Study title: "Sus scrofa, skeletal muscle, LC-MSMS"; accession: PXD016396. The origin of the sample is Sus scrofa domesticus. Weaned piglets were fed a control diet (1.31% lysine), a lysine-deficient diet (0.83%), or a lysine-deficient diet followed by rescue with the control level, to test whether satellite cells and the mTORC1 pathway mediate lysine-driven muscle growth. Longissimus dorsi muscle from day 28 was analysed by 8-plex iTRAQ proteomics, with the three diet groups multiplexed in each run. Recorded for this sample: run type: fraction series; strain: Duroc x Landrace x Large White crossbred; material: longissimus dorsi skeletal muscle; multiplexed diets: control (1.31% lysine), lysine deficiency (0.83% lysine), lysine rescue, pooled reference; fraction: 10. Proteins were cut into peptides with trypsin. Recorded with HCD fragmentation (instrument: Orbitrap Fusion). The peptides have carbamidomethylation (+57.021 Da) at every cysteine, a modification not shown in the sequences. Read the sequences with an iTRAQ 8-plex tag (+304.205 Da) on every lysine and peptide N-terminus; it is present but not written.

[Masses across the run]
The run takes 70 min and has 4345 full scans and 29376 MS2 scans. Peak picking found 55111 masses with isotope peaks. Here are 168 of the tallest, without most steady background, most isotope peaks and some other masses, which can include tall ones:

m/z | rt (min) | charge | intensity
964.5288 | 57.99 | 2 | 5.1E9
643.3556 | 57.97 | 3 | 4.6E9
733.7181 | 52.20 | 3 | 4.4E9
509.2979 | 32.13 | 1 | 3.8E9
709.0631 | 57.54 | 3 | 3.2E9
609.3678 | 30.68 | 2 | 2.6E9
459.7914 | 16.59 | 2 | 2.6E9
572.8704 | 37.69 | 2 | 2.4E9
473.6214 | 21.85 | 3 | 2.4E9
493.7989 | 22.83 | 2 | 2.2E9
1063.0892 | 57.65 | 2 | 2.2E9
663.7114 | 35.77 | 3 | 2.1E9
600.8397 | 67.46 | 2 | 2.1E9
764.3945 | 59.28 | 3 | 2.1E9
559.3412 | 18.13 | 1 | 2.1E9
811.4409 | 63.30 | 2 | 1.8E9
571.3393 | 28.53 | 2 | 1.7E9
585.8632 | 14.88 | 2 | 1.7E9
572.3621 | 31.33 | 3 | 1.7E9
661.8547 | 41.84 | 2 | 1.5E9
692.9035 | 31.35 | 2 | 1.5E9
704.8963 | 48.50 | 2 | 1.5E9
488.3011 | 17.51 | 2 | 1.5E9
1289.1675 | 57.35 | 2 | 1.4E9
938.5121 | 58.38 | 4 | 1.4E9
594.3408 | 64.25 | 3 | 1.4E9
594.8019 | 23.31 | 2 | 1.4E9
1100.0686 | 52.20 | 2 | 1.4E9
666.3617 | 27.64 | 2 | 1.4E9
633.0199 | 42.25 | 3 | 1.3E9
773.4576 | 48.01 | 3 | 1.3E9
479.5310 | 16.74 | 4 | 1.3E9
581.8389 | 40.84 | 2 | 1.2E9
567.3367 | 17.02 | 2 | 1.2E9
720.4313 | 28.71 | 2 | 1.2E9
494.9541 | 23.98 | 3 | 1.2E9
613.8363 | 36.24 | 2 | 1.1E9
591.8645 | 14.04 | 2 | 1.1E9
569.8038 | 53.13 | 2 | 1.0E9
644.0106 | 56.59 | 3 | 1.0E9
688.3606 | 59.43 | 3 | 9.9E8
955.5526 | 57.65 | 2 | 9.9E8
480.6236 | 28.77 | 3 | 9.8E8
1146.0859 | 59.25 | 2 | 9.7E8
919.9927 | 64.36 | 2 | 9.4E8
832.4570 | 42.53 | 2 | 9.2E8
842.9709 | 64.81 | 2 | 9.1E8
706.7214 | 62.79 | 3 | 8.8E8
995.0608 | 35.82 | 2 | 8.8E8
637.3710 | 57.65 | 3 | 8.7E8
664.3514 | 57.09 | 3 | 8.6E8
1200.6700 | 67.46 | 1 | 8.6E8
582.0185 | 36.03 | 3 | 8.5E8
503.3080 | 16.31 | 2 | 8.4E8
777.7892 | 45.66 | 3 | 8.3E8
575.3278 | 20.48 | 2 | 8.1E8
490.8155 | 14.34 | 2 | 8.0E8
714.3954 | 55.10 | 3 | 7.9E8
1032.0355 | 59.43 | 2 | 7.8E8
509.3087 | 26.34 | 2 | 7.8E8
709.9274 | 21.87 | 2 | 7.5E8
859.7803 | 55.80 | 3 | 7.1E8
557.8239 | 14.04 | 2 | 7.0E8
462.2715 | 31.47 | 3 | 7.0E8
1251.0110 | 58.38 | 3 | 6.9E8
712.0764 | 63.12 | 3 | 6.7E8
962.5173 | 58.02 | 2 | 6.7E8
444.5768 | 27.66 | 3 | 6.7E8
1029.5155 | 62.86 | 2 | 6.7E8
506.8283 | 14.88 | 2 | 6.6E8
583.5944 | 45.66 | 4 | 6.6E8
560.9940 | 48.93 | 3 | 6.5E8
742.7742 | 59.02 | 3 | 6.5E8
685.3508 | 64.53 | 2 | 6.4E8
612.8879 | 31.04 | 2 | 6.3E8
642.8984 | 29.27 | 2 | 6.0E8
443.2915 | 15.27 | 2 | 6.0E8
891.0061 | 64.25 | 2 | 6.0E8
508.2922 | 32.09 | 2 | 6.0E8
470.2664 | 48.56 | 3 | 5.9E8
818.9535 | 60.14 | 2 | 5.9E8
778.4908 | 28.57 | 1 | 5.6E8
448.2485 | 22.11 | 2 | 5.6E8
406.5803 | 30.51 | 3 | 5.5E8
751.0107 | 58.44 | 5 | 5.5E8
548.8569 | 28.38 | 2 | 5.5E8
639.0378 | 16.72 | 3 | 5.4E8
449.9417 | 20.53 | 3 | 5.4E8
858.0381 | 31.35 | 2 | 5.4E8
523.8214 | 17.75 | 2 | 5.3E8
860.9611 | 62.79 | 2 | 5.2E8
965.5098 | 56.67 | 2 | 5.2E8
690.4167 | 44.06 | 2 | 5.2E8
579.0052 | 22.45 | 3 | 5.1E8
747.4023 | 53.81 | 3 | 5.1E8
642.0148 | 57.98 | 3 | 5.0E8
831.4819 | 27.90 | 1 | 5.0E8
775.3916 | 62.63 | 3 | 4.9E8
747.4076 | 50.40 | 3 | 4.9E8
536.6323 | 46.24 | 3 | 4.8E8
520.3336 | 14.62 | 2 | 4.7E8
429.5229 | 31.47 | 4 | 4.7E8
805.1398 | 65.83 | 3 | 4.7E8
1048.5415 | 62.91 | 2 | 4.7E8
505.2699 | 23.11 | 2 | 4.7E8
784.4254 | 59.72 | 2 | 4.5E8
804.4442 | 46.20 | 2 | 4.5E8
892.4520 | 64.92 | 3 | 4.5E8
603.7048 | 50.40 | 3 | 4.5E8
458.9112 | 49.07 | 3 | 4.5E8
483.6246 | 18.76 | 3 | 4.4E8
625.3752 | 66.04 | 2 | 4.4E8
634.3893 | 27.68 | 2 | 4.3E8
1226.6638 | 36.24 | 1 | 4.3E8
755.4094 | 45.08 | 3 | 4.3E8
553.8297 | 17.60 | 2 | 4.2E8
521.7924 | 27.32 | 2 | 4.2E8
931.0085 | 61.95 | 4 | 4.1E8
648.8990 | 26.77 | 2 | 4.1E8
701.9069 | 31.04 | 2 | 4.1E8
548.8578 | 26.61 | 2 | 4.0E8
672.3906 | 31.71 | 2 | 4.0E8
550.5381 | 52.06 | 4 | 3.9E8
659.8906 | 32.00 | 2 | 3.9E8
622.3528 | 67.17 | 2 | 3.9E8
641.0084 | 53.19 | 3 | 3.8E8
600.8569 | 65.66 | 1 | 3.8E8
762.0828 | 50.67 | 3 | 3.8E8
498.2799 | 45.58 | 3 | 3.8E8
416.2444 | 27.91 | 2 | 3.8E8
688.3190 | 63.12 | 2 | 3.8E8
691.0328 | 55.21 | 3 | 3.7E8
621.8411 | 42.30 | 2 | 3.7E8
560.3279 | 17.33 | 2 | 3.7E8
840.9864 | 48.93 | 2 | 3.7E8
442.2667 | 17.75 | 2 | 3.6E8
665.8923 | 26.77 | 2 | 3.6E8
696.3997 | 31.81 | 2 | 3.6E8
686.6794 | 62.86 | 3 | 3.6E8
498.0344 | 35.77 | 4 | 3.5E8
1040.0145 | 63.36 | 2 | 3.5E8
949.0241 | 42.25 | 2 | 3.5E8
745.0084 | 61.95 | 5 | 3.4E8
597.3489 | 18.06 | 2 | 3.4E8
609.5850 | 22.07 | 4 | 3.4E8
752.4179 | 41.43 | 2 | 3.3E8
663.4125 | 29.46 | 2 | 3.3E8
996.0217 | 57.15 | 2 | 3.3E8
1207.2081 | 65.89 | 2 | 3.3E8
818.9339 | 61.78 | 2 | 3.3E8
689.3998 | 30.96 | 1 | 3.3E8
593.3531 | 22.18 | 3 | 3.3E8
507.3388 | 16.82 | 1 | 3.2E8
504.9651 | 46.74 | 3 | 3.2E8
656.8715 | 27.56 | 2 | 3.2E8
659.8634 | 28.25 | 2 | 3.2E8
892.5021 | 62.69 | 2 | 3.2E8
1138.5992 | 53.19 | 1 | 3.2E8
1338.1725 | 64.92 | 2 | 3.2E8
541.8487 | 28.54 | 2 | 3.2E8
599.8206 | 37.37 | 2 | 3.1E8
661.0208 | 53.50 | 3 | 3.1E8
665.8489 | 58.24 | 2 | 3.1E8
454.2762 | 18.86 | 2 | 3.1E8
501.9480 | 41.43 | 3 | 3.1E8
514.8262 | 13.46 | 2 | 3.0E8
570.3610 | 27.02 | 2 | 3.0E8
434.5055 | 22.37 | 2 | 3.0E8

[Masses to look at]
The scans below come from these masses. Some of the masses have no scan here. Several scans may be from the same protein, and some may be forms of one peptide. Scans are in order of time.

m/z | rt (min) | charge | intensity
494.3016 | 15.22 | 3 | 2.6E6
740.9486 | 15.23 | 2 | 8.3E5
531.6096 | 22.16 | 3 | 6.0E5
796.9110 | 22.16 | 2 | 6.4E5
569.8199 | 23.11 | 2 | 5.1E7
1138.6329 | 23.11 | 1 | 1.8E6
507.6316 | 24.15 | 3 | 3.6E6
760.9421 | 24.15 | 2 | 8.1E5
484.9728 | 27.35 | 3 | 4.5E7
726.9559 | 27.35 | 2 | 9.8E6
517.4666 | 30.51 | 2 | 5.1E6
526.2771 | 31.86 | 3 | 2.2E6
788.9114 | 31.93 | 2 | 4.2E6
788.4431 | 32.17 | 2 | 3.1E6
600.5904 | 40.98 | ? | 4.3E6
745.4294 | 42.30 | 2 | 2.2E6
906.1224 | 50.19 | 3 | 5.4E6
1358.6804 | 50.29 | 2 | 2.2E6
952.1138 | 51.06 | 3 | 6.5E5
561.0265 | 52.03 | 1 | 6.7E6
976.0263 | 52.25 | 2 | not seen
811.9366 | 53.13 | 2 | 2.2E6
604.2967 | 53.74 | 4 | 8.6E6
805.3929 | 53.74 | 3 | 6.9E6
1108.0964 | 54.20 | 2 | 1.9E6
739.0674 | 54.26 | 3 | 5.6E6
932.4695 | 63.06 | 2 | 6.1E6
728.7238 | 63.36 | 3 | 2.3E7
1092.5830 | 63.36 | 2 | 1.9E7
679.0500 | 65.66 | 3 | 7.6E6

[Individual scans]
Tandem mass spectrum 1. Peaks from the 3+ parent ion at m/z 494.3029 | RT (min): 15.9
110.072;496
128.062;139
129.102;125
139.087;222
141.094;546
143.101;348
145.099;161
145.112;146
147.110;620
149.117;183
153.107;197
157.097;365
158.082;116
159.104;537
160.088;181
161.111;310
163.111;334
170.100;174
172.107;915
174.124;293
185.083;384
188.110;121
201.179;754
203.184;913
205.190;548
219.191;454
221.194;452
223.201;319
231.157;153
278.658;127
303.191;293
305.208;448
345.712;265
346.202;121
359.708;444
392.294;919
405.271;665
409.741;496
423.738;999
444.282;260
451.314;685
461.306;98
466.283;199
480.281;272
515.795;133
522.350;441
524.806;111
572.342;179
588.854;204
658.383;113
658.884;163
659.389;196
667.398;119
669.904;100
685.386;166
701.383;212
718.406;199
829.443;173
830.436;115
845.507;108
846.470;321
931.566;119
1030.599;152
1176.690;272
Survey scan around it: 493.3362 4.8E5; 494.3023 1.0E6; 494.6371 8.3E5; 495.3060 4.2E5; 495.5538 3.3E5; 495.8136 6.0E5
Ions assigned: 451.314 (y1), 522.350 (y2), 461.306 (b1), 231.157 (b1++), 718.406 (b3), 359.708 (b3++), 846.470 (b4), 423.738 (b4++), 480.281 (b5++), 1030.599 (b6), 515.795 (b6++), 572.342 (b2-NH3), 701.383 (b3-NH3), 829.443 (b4-NH3), 305.208 (intact tag)
Matches:
1. RQEQIAK, 98%
From: 40S ribosomal protein S6 (RPS6, A0A8D1U697)

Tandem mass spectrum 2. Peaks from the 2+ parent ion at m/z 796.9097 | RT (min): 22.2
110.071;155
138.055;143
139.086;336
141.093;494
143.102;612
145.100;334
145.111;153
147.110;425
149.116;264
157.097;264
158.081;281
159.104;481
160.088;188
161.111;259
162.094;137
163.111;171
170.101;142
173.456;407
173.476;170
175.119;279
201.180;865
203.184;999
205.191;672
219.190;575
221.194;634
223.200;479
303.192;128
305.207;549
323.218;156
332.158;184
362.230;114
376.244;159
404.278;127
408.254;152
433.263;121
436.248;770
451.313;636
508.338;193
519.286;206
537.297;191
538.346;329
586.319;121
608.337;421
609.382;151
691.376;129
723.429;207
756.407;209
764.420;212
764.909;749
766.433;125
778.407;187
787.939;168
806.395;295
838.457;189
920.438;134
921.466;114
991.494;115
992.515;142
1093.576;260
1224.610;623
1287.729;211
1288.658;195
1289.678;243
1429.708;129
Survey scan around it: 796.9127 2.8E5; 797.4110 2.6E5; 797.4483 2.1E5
Ions assigned: 451.313 (y1), 538.346 (y2), 609.382 (y3), 723.429 (y4), 838.457 (y5), 436.248 (b1), 537.297 (b2), 608.337 (b3), 1093.576 (y8-CH4SO), 519.286 (b2-H2O), 806.395 (b5-CH4SO), 920.438 (b6-CH4SO), 408.254 (a1), 764.909 (prec-CH4SO++)
Matches:
1. MTAM(ox)DNASK, 99%
From: ATP synthase subunit gamma (ATP5C1, A0A0B8RW24)

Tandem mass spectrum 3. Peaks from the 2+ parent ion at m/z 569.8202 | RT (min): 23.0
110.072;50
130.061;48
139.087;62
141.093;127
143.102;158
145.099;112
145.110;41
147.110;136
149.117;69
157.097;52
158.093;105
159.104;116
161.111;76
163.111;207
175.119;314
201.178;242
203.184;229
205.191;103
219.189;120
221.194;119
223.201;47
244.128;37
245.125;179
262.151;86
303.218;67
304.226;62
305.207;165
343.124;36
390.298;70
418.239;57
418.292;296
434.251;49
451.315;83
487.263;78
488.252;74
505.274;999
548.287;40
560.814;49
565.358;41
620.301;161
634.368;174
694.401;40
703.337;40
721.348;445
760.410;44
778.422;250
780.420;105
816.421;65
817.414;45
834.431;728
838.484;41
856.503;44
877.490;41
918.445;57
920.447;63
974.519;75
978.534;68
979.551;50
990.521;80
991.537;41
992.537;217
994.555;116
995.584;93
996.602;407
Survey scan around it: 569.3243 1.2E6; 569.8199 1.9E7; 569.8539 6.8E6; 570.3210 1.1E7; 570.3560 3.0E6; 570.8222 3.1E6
Ions assigned: 175.119 (y1), 262.151 (y2), 418.239 (y4), 505.274 (y5), 620.301 (y6), 721.348 (y7), 418.292 (b1), 634.368 (b3), 778.422 (b5), 877.490 (b6), 158.093 (y1-NH3), 245.125 (y2-NH3), 487.263 (y5-H2O), 488.252 (y5-NH3), 703.337 (y7-H2O), 760.410 (b5-H2O), 390.298 (a1), 560.814 (prec-H2O++), 157.097 (internal GV), 244.128 (internal SGV)
Matches:
1. ITDSGVSR, 99%
From: Aspartate beta-hydroxylase (ASPH, A0A5G2REF2)

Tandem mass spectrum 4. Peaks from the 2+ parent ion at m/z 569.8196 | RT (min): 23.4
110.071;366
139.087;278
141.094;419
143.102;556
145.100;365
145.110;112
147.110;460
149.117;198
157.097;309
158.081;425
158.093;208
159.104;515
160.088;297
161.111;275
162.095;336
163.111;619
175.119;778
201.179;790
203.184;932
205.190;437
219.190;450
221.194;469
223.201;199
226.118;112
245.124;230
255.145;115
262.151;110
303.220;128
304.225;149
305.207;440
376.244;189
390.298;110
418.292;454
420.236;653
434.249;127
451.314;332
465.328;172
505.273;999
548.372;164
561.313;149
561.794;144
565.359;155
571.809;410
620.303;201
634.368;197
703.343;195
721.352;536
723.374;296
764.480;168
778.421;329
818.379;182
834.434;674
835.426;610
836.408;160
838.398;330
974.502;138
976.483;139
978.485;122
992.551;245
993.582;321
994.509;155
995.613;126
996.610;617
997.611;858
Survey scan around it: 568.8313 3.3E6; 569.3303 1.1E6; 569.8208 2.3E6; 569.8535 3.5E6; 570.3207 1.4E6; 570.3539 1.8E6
The same precursor as scan 3 and at about the same time. The peaks in common include that scan's b1, b3, b5, y1, y2, y5, y6 and y7.
Ions assigned: 175.119 (y1), 262.151 (y2), 505.273 (y5), 620.303 (y6), 721.352 (y7), 418.292 (b1), 634.368 (b3), 778.421 (b5), 158.093 (y1-NH3), 245.124 (y2-NH3), 703.343 (y7-H2O), 390.298 (a1), 561.313 (prec-NH3++)
Matches:
1. ITDSGVSR, 99%
From: Aspartate beta-hydroxylase (ASPH, A0A5G2REF2)

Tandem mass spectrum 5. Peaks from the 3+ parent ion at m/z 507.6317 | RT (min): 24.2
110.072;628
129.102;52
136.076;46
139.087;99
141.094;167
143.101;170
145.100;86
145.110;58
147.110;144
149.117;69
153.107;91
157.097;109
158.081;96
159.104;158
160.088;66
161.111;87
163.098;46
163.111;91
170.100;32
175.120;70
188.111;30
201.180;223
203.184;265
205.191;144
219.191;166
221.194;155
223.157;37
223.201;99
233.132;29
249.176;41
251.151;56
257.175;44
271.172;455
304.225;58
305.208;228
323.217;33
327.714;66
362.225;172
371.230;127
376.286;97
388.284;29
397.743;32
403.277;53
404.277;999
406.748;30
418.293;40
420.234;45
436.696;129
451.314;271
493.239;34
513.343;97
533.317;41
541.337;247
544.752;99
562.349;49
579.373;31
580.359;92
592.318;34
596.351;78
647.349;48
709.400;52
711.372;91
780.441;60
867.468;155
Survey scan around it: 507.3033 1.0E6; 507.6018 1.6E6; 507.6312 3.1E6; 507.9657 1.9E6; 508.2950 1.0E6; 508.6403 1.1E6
Ions assigned: 451.314 (y1), 580.359 (y2), 709.400 (y3), 780.441 (y4), 867.468 (y5), 404.277 (b1), 541.337 (b2), 271.172 (b2++), 327.714 (b3++), 371.230 (b4++), 406.748 (b5++), 562.349 (y2-H2O), 362.225 (b4-H2O++), 397.743 (b5-H2O++), 376.286 (a1), 513.343 (a2), 251.151 (internal HL), 110.072 (imm H), 305.208 (intact tag)
Matches:
1. VHLSAEEK, 99%
From: Hemoglobin subunit beta (HBB, P02067) (or a close relative)

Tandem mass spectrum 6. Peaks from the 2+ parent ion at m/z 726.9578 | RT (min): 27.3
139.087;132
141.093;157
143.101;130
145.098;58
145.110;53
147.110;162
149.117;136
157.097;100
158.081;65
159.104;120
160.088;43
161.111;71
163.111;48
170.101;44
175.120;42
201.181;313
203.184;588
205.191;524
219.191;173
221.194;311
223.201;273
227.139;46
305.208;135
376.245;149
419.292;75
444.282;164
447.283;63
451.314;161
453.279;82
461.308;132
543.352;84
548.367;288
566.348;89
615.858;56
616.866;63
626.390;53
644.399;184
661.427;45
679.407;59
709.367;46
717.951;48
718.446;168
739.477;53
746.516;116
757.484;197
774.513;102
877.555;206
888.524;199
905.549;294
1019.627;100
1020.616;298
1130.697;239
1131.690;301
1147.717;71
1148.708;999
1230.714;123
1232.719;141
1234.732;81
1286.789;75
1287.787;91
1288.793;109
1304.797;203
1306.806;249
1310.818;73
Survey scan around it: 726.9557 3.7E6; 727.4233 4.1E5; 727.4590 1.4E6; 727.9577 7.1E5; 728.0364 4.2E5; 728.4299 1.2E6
Ions assigned: 451.314 (y1), 548.367 (y2), 679.407 (y3), 461.308 (b1), 661.427 (b3), 774.513 (b4), 905.549 (b5), 453.279 (b5++), 543.352 (b2-NH3), 644.399 (b3-NH3), 757.484 (b4-NH3), 888.524 (b5-NH3), 746.516 (a4), 877.555 (a5), 717.951 (prec-H2O++), 718.446 (prec-NH3++)
Matches:
1. RVTIMPK, 99%
From: H3 clustered histone 4 (H3C12, A0A8D0X6I9)

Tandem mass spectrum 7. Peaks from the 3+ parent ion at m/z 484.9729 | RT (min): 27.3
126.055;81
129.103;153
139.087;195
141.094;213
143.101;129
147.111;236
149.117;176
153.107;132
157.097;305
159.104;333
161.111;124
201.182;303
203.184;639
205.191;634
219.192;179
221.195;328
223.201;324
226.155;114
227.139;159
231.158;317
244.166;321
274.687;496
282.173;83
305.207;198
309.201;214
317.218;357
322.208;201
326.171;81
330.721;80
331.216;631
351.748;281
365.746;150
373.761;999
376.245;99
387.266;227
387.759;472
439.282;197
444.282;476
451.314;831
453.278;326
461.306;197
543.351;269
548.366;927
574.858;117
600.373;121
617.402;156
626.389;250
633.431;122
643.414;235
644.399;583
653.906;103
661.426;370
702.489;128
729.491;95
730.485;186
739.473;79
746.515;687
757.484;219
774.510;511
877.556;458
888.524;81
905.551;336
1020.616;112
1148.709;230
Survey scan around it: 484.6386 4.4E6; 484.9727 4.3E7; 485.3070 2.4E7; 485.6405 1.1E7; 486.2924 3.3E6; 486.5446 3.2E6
The same neutral mass as scan 6, in a different charge state and at about the same time. Recurring here: scan 6's b1, b3, b4, b5, b5++, y1 and y2.
Ions assigned: 451.314 (y1), 548.366 (y2), 274.687 (y2++), 461.306 (b1), 231.158 (b1++), 661.426 (b3), 331.216 (b3++), 774.510 (b4), 387.759 (b4++), 905.551 (b5), 453.278 (b5++), 543.351 (b2-NH3), 643.414 (b3-H2O), 644.399 (b3-NH3), 322.208 (b3-H2O++), 757.484 (b4-NH3), 888.524 (b5-NH3), 633.431 (a3), 746.515 (a4), 877.556 (a5)
Matches:
1. RVTIMPK, 98%
From: H3 clustered histone 4 (H3C12, A0A8D0X6I9)

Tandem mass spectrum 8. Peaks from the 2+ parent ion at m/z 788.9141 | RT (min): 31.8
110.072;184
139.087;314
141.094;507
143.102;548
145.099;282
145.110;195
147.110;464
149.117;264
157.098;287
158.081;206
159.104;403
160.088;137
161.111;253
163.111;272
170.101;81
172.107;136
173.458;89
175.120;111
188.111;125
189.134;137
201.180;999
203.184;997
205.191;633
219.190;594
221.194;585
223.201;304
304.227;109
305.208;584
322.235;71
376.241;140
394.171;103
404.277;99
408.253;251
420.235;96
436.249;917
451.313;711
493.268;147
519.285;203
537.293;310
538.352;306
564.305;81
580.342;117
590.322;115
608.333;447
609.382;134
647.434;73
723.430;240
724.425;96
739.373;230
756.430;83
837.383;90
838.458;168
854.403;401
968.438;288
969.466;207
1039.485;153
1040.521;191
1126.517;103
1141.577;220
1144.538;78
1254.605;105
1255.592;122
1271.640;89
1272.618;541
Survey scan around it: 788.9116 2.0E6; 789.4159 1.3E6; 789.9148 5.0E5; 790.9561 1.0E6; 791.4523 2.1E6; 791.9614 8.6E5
Relative to scan 2, this peptide measures about 15.99 Da lighter. Shared peaks include that scan's b1, b2, b3, y1, y2, y3, y4 and y5.
Ions assigned: 451.313 (y1), 538.352 (y2), 609.382 (y3), 723.430 (y4), 838.458 (y5), 1040.521 (y7), 1141.577 (y8), 436.249 (b1), 537.293 (b2), 608.333 (b3), 739.373 (b4), 854.403 (b5), 968.438 (b6), 1039.485 (b7), 1126.517 (b8), 519.285 (b2-H2O), 590.322 (b3-H2O), 408.253 (a1), 580.342 (a3), 305.208 (intact tag)
Matches:
1. MTAMDNASK, 99%
From: ATP synthase subunit gamma (ATP5C1, A0A0B8RW24)

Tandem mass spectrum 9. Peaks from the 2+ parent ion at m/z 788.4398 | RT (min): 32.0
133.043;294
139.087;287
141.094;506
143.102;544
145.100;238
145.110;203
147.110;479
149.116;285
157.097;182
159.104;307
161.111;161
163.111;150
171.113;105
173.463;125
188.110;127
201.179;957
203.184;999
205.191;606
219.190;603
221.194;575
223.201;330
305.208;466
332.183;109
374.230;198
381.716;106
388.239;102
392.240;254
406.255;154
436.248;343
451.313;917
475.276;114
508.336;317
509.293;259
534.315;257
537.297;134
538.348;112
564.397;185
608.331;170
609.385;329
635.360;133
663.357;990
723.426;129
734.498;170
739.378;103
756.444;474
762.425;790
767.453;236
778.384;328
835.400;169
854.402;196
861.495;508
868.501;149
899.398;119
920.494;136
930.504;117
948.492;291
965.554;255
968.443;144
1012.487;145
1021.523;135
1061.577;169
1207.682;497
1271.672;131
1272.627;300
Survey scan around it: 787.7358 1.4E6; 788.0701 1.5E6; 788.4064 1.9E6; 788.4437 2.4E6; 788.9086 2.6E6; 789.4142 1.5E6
Ions assigned: 451.313 (y1), 564.397 (y2), 734.498 (y4), 392.240 (b1), 899.398 (b6), 1012.487 (b7), 475.276 (b2-CH4SO), 778.384 (b5-CH4SO), 835.400 (b6-CH4SO), 756.444 (prec-CH4SO++), 305.208 (intact tag)
Matches:
1. SM(ox)STDGLIK, 90%
From: Citrate synthase, mitochondrial (CS, P00889)
Probable second peptide in the scan: TQEVVCTNCPTGTTGK, 3+, precursor 787.74. Ions: 508.336 (y2), 534.315 (b2), 609.385 (y3), 663.357 (b3), 762.425 (b4), 767.453 (y5), 861.495 (b5), 1021.523 (b6)

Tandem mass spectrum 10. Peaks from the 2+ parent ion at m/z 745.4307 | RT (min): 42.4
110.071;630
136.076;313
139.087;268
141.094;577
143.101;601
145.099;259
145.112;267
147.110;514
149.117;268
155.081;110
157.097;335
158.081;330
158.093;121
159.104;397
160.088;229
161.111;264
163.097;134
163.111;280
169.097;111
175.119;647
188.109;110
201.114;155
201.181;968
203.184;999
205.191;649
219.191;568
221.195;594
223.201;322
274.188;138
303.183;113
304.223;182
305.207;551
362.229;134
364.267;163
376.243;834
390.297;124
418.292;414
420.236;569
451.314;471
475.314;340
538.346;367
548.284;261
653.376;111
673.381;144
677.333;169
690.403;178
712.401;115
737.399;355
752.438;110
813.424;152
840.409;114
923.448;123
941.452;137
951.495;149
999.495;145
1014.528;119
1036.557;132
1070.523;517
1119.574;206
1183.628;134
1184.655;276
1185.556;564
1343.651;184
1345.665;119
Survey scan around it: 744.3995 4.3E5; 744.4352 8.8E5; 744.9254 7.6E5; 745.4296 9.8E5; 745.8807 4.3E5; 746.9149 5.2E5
Ions assigned: 451.314 (y1), 538.346 (y2), 653.376 (y3), 752.438 (y4), 1014.528 (y6), 376.243 (b1), 475.314 (b2), 737.399 (b4), 951.495 (b6), 305.207 (intact tag)
Matches:
1. AVFDVDSK isolated at M+1, 85%
2. none of these, 15%
From: Succinyl-CoA:3-ketoacid coenzyme A transferase 1, mitochondrial (OXCT1, Q29551)

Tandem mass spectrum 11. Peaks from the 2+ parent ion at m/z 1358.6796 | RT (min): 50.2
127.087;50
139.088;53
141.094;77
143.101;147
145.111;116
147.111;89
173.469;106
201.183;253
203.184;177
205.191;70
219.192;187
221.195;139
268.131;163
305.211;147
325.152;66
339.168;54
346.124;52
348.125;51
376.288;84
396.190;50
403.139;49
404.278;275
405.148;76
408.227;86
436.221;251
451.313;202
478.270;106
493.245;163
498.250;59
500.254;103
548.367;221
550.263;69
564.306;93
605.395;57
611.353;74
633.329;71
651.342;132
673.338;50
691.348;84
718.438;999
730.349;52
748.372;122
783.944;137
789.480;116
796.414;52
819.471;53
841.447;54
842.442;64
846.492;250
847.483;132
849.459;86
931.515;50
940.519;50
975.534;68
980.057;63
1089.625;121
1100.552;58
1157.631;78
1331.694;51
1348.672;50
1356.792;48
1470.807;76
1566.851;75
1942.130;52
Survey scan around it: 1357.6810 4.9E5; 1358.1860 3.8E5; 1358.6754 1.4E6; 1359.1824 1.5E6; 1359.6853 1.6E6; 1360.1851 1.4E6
Ions assigned: 451.313 (y1), 611.353 (y2), 841.447 (y4), 940.519 (y5), 1100.552 (y6), 404.278 (b1), 564.306 (b2), 651.342 (b3), 847.483 (b5), 975.534 (b6), 633.329 (b3-H2O), 376.288 (a1), 819.471 (a5)
Matches:
1. VCSPVQQEDVGICVTECK, 99%
From: Keratin-associated protein 10-4-like isoform X6 (A0A481B7D1) (or a close relative)

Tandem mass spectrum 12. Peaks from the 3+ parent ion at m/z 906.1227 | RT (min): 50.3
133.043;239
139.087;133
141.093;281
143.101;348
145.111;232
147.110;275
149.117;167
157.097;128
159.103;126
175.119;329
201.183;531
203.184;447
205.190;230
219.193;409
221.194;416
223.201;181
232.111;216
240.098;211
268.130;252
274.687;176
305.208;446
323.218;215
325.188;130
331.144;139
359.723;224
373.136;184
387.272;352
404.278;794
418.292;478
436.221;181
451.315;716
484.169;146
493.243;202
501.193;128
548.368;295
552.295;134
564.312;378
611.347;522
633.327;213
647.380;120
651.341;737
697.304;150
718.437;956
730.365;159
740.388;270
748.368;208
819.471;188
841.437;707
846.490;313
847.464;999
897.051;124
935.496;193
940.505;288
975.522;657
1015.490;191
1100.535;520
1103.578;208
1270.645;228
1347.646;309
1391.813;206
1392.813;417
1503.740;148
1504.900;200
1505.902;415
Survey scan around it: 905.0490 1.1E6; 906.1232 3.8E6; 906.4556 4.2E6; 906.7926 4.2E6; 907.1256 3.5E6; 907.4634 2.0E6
The same neutral mass as scan 11, at another charge and at about the same time. Shared peaks include that scan's b3, b5, b6, y1, y2, y4, y5 and y6.
Ions assigned: 451.315 (y1), 611.347 (y2), 740.388 (y3), 841.437 (y4), 940.505 (y5), 1100.535 (y6), 1270.645 (y8), 404.278 (b1), 564.312 (b2), 651.341 (b3), 847.464 (b5), 975.522 (b6), 1103.578 (b7), 1347.646 (b9), 1503.740 (b11), 633.327 (b3-H2O), 819.471 (a5), 325.188 (internal PVQ), 331.144 (internal GIC), 373.136 (internal QED), 501.193 (internal QQED), 133.043 (imm C(cam))
Matches:
1. VCSPVQQEDVGICVTECK, 99%
From: Keratin-associated protein 10-4-like isoform X6 (A0A481B7D1) (or a close relative)

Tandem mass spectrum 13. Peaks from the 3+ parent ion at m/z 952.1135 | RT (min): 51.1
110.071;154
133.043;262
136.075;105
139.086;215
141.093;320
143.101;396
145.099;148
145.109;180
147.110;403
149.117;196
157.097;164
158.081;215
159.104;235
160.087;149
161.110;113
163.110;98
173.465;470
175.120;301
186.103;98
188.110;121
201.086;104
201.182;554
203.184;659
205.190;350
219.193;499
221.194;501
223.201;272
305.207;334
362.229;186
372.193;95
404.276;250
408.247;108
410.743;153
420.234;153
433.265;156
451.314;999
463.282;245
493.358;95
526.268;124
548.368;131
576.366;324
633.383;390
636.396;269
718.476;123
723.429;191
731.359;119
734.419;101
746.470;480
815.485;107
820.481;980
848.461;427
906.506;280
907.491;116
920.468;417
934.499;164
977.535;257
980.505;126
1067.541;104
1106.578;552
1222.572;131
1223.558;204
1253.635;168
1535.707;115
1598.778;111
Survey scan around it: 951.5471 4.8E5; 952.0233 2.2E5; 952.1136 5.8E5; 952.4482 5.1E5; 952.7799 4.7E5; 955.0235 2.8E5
Ions assigned: 451.314 (y1), 636.396 (y3), 723.429 (y4), 820.481 (y5), 410.743 (y5++), 980.505 (y6), 1067.541 (y7), 362.229 (b1), 463.282 (b2), 576.366 (b3), 633.383 (b4), 746.470 (b5), 906.506 (b6), 977.535 (b7), 1106.578 (b8), 1253.635 (b9), 548.368 (a3), 718.476 (a5), 133.043 (imm C(cam))
Matches:
1. GTIGLCAEFCSGDDSCPSGQK, 99%
From: Keratin-associated protein 10-4-like isoform X6 (A0A481B7D1) (or a close relative)

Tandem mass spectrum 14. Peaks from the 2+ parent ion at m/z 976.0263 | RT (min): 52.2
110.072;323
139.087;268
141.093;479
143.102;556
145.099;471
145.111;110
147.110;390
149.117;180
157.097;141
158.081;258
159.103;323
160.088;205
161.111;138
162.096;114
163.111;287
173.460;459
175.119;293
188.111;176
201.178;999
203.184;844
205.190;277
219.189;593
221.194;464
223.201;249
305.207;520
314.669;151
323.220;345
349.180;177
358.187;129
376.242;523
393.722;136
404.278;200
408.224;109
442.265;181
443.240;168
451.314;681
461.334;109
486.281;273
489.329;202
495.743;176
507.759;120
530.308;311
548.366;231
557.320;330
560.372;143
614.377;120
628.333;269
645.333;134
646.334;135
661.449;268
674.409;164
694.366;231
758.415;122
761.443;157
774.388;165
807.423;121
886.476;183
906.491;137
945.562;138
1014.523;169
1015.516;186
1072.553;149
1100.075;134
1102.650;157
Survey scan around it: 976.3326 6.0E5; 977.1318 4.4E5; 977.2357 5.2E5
Ions assigned: no assignments
Matches: no peptide assigned

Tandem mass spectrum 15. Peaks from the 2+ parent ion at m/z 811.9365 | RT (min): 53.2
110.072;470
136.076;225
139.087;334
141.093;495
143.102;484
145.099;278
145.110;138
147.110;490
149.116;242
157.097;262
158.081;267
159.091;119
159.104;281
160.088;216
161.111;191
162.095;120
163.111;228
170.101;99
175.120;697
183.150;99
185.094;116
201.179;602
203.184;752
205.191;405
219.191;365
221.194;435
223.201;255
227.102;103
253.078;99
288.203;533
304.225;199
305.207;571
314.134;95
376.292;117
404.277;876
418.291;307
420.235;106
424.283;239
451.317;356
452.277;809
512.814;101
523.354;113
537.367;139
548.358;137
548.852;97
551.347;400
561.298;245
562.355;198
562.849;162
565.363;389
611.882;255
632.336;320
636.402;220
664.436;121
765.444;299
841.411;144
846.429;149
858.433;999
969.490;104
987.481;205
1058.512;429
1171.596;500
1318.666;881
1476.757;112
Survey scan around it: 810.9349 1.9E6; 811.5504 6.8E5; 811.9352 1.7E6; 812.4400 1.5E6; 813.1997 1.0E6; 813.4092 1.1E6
Ions assigned: 175.120 (y1), 288.203 (y2), 632.336 (y6), 858.433 (y8), 987.481 (y9), 1058.512 (y10), 1171.596 (y11), 452.277 (b1), 565.363 (b2), 636.402 (b3), 765.444 (b4), 841.411 (y8-NH3), 424.283 (a1), 537.367 (a2), 314.134 (internal PES)
Matches:
1. FLAEPESAGELR, 99%
From: BTB domain-containing protein (A0A8D1K378)

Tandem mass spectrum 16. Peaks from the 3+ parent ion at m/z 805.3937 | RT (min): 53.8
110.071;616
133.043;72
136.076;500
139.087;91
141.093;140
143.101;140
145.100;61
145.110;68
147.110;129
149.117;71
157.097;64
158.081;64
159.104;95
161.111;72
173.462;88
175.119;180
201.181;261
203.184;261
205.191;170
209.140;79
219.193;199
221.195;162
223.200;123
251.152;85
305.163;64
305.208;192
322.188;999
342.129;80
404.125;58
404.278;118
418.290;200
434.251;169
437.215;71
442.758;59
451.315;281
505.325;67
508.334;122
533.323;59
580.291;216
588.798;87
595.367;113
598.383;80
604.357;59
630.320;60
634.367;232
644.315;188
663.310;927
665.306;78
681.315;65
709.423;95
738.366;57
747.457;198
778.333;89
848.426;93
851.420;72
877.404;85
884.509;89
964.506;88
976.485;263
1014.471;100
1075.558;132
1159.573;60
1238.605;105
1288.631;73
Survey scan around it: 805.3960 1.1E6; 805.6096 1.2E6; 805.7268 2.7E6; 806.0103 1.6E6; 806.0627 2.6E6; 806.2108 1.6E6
Ions assigned: 175.119 (y1), 322.188 (y2), 437.215 (y3), 663.310 (y5), 778.333 (y6), 877.404 (y7), 1014.471 (y8), 418.290 (b1), 505.325 (b2), 634.367 (b3), 747.457 (b4), 884.509 (b5), 442.758 (b5++), 1159.573 (b7), 580.291 (b7++), 644.315 (b8++), 305.163 (y2-NH3), 251.152 (internal LH), 342.129 (internal DPE), 404.125 (internal CDQ), 110.071 (imm H), 133.043 (imm C(cam))
Matches:
1. LSELHCDQLHVDPEN(deam)FR, 99%
From: Hemoglobin subunit beta (HBB, P02067) (or a close relative)

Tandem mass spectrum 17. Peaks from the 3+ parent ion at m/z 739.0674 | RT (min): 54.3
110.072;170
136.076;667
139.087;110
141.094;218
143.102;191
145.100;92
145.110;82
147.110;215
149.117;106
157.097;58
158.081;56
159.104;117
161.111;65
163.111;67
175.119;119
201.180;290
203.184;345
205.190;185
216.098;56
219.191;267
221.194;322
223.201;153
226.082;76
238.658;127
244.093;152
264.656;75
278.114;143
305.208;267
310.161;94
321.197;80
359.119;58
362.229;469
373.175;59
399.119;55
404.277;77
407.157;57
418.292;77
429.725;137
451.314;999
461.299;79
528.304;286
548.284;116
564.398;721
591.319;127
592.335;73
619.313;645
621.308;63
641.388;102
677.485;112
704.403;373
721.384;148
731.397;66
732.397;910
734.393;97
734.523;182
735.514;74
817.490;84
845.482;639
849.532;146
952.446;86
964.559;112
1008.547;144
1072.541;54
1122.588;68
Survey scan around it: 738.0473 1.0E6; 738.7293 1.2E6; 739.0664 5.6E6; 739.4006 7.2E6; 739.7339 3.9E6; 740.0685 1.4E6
Ions assigned: 451.314 (y1), 564.398 (y2), 677.485 (y3), 849.532 (y5), 964.559 (y6), 362.229 (b1), 619.313 (b3), 732.397 (b4), 845.482 (b5), 1008.547 (b6), 1122.588 (b7), 591.319 (a3), 704.403 (a4), 817.490 (a5), 216.098 (internal NE-CO), 226.082 (internal NE-H2O), 244.093 (internal NE), 278.114 (internal YN), 359.119 (internal NED), 407.157 (internal YNE), 136.076 (imm Y)
Matches:
1. GPCIIYNEDN(deam)GIIK, 95%
From: Large ribosomal subunit protein uL4 (RPL4, A0A0B8RT95)

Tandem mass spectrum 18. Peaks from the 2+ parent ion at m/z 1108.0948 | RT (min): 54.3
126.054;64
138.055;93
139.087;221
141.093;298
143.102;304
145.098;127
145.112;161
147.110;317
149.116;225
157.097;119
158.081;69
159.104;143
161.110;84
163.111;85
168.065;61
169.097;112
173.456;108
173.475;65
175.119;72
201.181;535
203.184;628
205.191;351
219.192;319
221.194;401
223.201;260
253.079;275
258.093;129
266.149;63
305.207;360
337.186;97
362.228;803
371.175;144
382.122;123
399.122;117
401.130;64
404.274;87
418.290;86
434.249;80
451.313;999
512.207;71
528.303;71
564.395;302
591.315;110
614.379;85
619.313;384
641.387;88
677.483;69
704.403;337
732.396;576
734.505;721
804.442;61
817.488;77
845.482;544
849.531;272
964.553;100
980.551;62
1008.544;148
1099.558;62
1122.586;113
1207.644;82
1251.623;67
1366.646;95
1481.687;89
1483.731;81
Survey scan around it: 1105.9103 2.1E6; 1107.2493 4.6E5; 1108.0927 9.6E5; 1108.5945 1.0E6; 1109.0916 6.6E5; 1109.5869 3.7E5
The same neutral mass as scan 17, at another charge and at about the same time. Recurring here: scan 17's b5, b6, b7, y1, y2, y3, y5 and y6.
Ions assigned: 451.313 (y1), 564.395 (y2), 677.483 (y3), 734.505 (y4), 849.531 (y5), 964.553 (y6), 1207.644 (y8), 362.228 (b1), 619.313 (b3), 732.396 (b4), 845.482 (b5), 1008.544 (b6), 1122.586 (b7), 1251.623 (b8), 1366.646 (b9), 1481.687 (b10), 591.315 (a3), 704.403 (a4), 817.488 (a5), 980.551 (a6), 371.175 (internal PCI)
Matches:
1. GPCIIYNEDN(deam)GIIK, 99%
From: Large ribosomal subunit protein uL4 (RPL4, A0A0B8RT95)

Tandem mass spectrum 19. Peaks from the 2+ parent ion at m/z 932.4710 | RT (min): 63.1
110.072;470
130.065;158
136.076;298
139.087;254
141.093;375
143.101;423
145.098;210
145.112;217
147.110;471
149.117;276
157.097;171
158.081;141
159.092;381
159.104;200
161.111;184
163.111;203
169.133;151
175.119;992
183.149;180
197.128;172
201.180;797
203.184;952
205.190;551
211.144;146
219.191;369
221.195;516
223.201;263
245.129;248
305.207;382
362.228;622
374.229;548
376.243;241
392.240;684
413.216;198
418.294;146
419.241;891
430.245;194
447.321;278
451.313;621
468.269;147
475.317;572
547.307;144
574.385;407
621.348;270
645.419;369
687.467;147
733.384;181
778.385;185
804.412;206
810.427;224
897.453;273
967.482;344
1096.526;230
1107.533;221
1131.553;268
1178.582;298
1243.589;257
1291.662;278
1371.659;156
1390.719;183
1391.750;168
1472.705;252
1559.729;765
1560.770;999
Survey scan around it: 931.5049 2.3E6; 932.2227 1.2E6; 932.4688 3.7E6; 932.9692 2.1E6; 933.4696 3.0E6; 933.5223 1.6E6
Ions assigned: 175.119 (y1), 547.307 (y4), 733.384 (y5), 804.412 (y6), 967.482 (y7), 1096.526 (y8), 1243.589 (y9), 1371.659 (y10), 1472.705 (y11), 392.240 (b1), 621.348 (b3), 897.453 (b5), 1131.553 (b7), 136.076 (imm Y), 159.092 (imm W)
Matches:
1. STQFEYAWCLVR, 99%
From: Mitochondrial fission 1 protein (FIS1, A0A8D0TVU7)

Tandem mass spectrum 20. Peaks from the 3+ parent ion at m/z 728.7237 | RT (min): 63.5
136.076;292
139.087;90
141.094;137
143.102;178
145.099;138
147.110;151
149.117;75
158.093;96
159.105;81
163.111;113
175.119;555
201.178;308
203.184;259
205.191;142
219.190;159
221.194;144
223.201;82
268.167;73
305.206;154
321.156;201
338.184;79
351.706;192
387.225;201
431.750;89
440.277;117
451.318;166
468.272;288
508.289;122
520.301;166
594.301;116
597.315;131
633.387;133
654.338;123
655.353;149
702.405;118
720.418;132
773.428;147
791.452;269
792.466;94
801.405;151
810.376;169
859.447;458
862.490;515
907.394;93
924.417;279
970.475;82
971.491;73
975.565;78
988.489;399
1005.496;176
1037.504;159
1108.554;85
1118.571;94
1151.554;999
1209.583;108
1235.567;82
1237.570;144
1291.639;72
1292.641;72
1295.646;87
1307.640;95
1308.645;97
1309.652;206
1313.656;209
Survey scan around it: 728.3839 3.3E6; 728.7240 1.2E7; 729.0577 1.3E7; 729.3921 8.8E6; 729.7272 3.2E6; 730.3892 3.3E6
Ions assigned: 175.119 (y1), 594.301 (y5), 810.376 (y7), 924.417 (y8), 1037.504 (y9), 1108.554 (y10), 1209.583 (y11), 520.301 (b2), 633.387 (b3), 720.418 (b4), 791.452 (b5), 862.490 (b6), 975.565 (b7), 158.093 (y1-NH3), 907.394 (y8-NH3), 702.405 (b4-H2O)
Matches:
1. SQLSAAITALNSESNFAR, 99%
From: Citrate synthase, mitochondrial (CS, P00889)

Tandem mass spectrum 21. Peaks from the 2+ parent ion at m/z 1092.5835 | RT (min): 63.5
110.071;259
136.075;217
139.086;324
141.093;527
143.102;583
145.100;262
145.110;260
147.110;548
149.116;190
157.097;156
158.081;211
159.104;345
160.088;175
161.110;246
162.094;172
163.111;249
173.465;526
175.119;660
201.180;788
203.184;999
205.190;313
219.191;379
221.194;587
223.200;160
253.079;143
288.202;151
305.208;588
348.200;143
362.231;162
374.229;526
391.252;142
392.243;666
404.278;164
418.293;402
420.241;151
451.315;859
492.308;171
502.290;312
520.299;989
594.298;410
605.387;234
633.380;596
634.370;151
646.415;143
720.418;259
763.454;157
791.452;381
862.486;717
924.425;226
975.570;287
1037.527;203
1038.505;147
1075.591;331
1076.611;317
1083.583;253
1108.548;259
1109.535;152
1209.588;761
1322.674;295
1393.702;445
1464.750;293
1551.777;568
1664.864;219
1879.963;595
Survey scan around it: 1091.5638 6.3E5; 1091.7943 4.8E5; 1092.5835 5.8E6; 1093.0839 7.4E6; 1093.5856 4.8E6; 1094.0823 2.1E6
Same neutral mass as scan 20, in a different charge state and at about the same time. Shared peaks include that scan's b5, b6, b7, y1, y5, y8, y10 and y11.
Ions assigned: 175.119 (y1), 594.298 (y5), 924.425 (y8), 1108.548 (y10), 1209.588 (y11), 1322.674 (y12), 1393.702 (y13), 1464.750 (y14), 1551.777 (y15), 1664.864 (y16), 392.243 (b1), 520.299 (b2), 633.380 (b3), 720.418 (b4), 791.452 (b5), 862.486 (b6), 975.570 (b7), 1076.611 (b8), 502.290 (b2-H2O), 492.308 (a2), 605.387 (a3), 1083.583 (prec-H2O++)
Matches:
1. SQLSAAITALNSESNFAR, 99%
From: Citrate synthase, mitochondrial (CS, P00889)

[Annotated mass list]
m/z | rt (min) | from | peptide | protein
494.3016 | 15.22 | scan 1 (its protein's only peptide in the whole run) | RQEQIAK | RPS6 (rests on one peptide)
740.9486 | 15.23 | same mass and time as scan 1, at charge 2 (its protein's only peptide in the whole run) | RQEQIAK | RPS6 (rests on one peptide)
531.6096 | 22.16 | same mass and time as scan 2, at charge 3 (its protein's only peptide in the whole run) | MTAM(ox)DNASK | ATP5C1 (rests on one peptide)
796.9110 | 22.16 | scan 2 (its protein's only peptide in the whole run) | MTAM(ox)DNASK | ATP5C1 (rests on one peptide)
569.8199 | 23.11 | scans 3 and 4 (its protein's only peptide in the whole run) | ITDSGVSR | ASPH (rests on one peptide)
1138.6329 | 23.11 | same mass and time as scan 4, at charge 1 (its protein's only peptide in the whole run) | ITDSGVSR | ASPH (rests on one peptide)
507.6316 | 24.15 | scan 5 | VHLSAEEK | HBB (or a close relative)
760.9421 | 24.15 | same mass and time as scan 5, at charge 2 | VHLSAEEK | HBB (or a close relative)
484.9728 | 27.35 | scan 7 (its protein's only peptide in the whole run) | RVTIMPK | H3C12 (rests on one peptide)
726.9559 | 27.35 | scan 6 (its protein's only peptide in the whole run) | RVTIMPK | H3C12 (rests on one peptide)
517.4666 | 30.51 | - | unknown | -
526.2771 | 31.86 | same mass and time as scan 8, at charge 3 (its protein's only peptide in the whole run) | MTAMDNASK | ATP5C1 (rests on one peptide)
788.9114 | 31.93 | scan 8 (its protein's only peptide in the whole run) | MTAMDNASK | ATP5C1 (rests on one peptide)
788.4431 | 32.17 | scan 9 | SM(ox)STDGLIK | CS
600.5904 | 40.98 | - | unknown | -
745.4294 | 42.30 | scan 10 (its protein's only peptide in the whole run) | AVFDVDSK isolated at M+1 | OXCT1 (rests on one peptide)
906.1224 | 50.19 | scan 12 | VCSPVQQEDVGICVTECK | Keratin-associated protein 10-4-like isoform X6 (A0A481B7D1) (or a close relative)
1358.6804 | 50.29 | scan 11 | VCSPVQQEDVGICVTECK | Keratin-associated protein 10-4-like isoform X6 (A0A481B7D1) (or a close relative)
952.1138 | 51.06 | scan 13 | GTIGLCAEFCSGDDSCPSGQK | Keratin-associated protein 10-4-like isoform X6 (A0A481B7D1) (or a close relative)
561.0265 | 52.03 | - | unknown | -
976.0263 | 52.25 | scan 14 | unknown | -
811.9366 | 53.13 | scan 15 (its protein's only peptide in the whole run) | FLAEPESAGELR | BTB domain-containing protein (A0A8D1K378) (rests on one peptide)
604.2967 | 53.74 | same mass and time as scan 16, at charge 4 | LSELHCDQLHVDPEN(deam)FR | HBB (or a close relative)
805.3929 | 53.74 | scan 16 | LSELHCDQLHVDPEN(deam)FR | HBB (or a close relative)
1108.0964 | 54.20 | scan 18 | GPCIIYNEDN(deam)GIIK | RPL4
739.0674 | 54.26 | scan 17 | GPCIIYNEDN(deam)GIIK | RPL4
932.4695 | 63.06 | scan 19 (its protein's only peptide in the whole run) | STQFEYAWCLVR | FIS1 (rests on one peptide)
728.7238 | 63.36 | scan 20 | SQLSAAITALNSESNFAR | CS
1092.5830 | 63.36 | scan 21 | SQLSAAITALNSESNFAR | CS
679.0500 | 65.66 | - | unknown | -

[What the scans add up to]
- Scans 5 and 16: 2 peptides of Hemoglobin subunit beta (HBB, P02067). These scans cover residues 2-9 and 89-105 of its 147 residues.
- Scans 9, 20 and 21: 2 peptides of Citrate synthase, mitochondrial (CS, P00889). These scans cover residues 166-183 and 451-459 of its 464 residues.
- Scans 11, 12 and 13: 2 peptides of Keratin-associated protein 10-4-like isoform X6 (A0A481B7D1). These scans cover residues 122-139 and 317-337 of its 363 residues.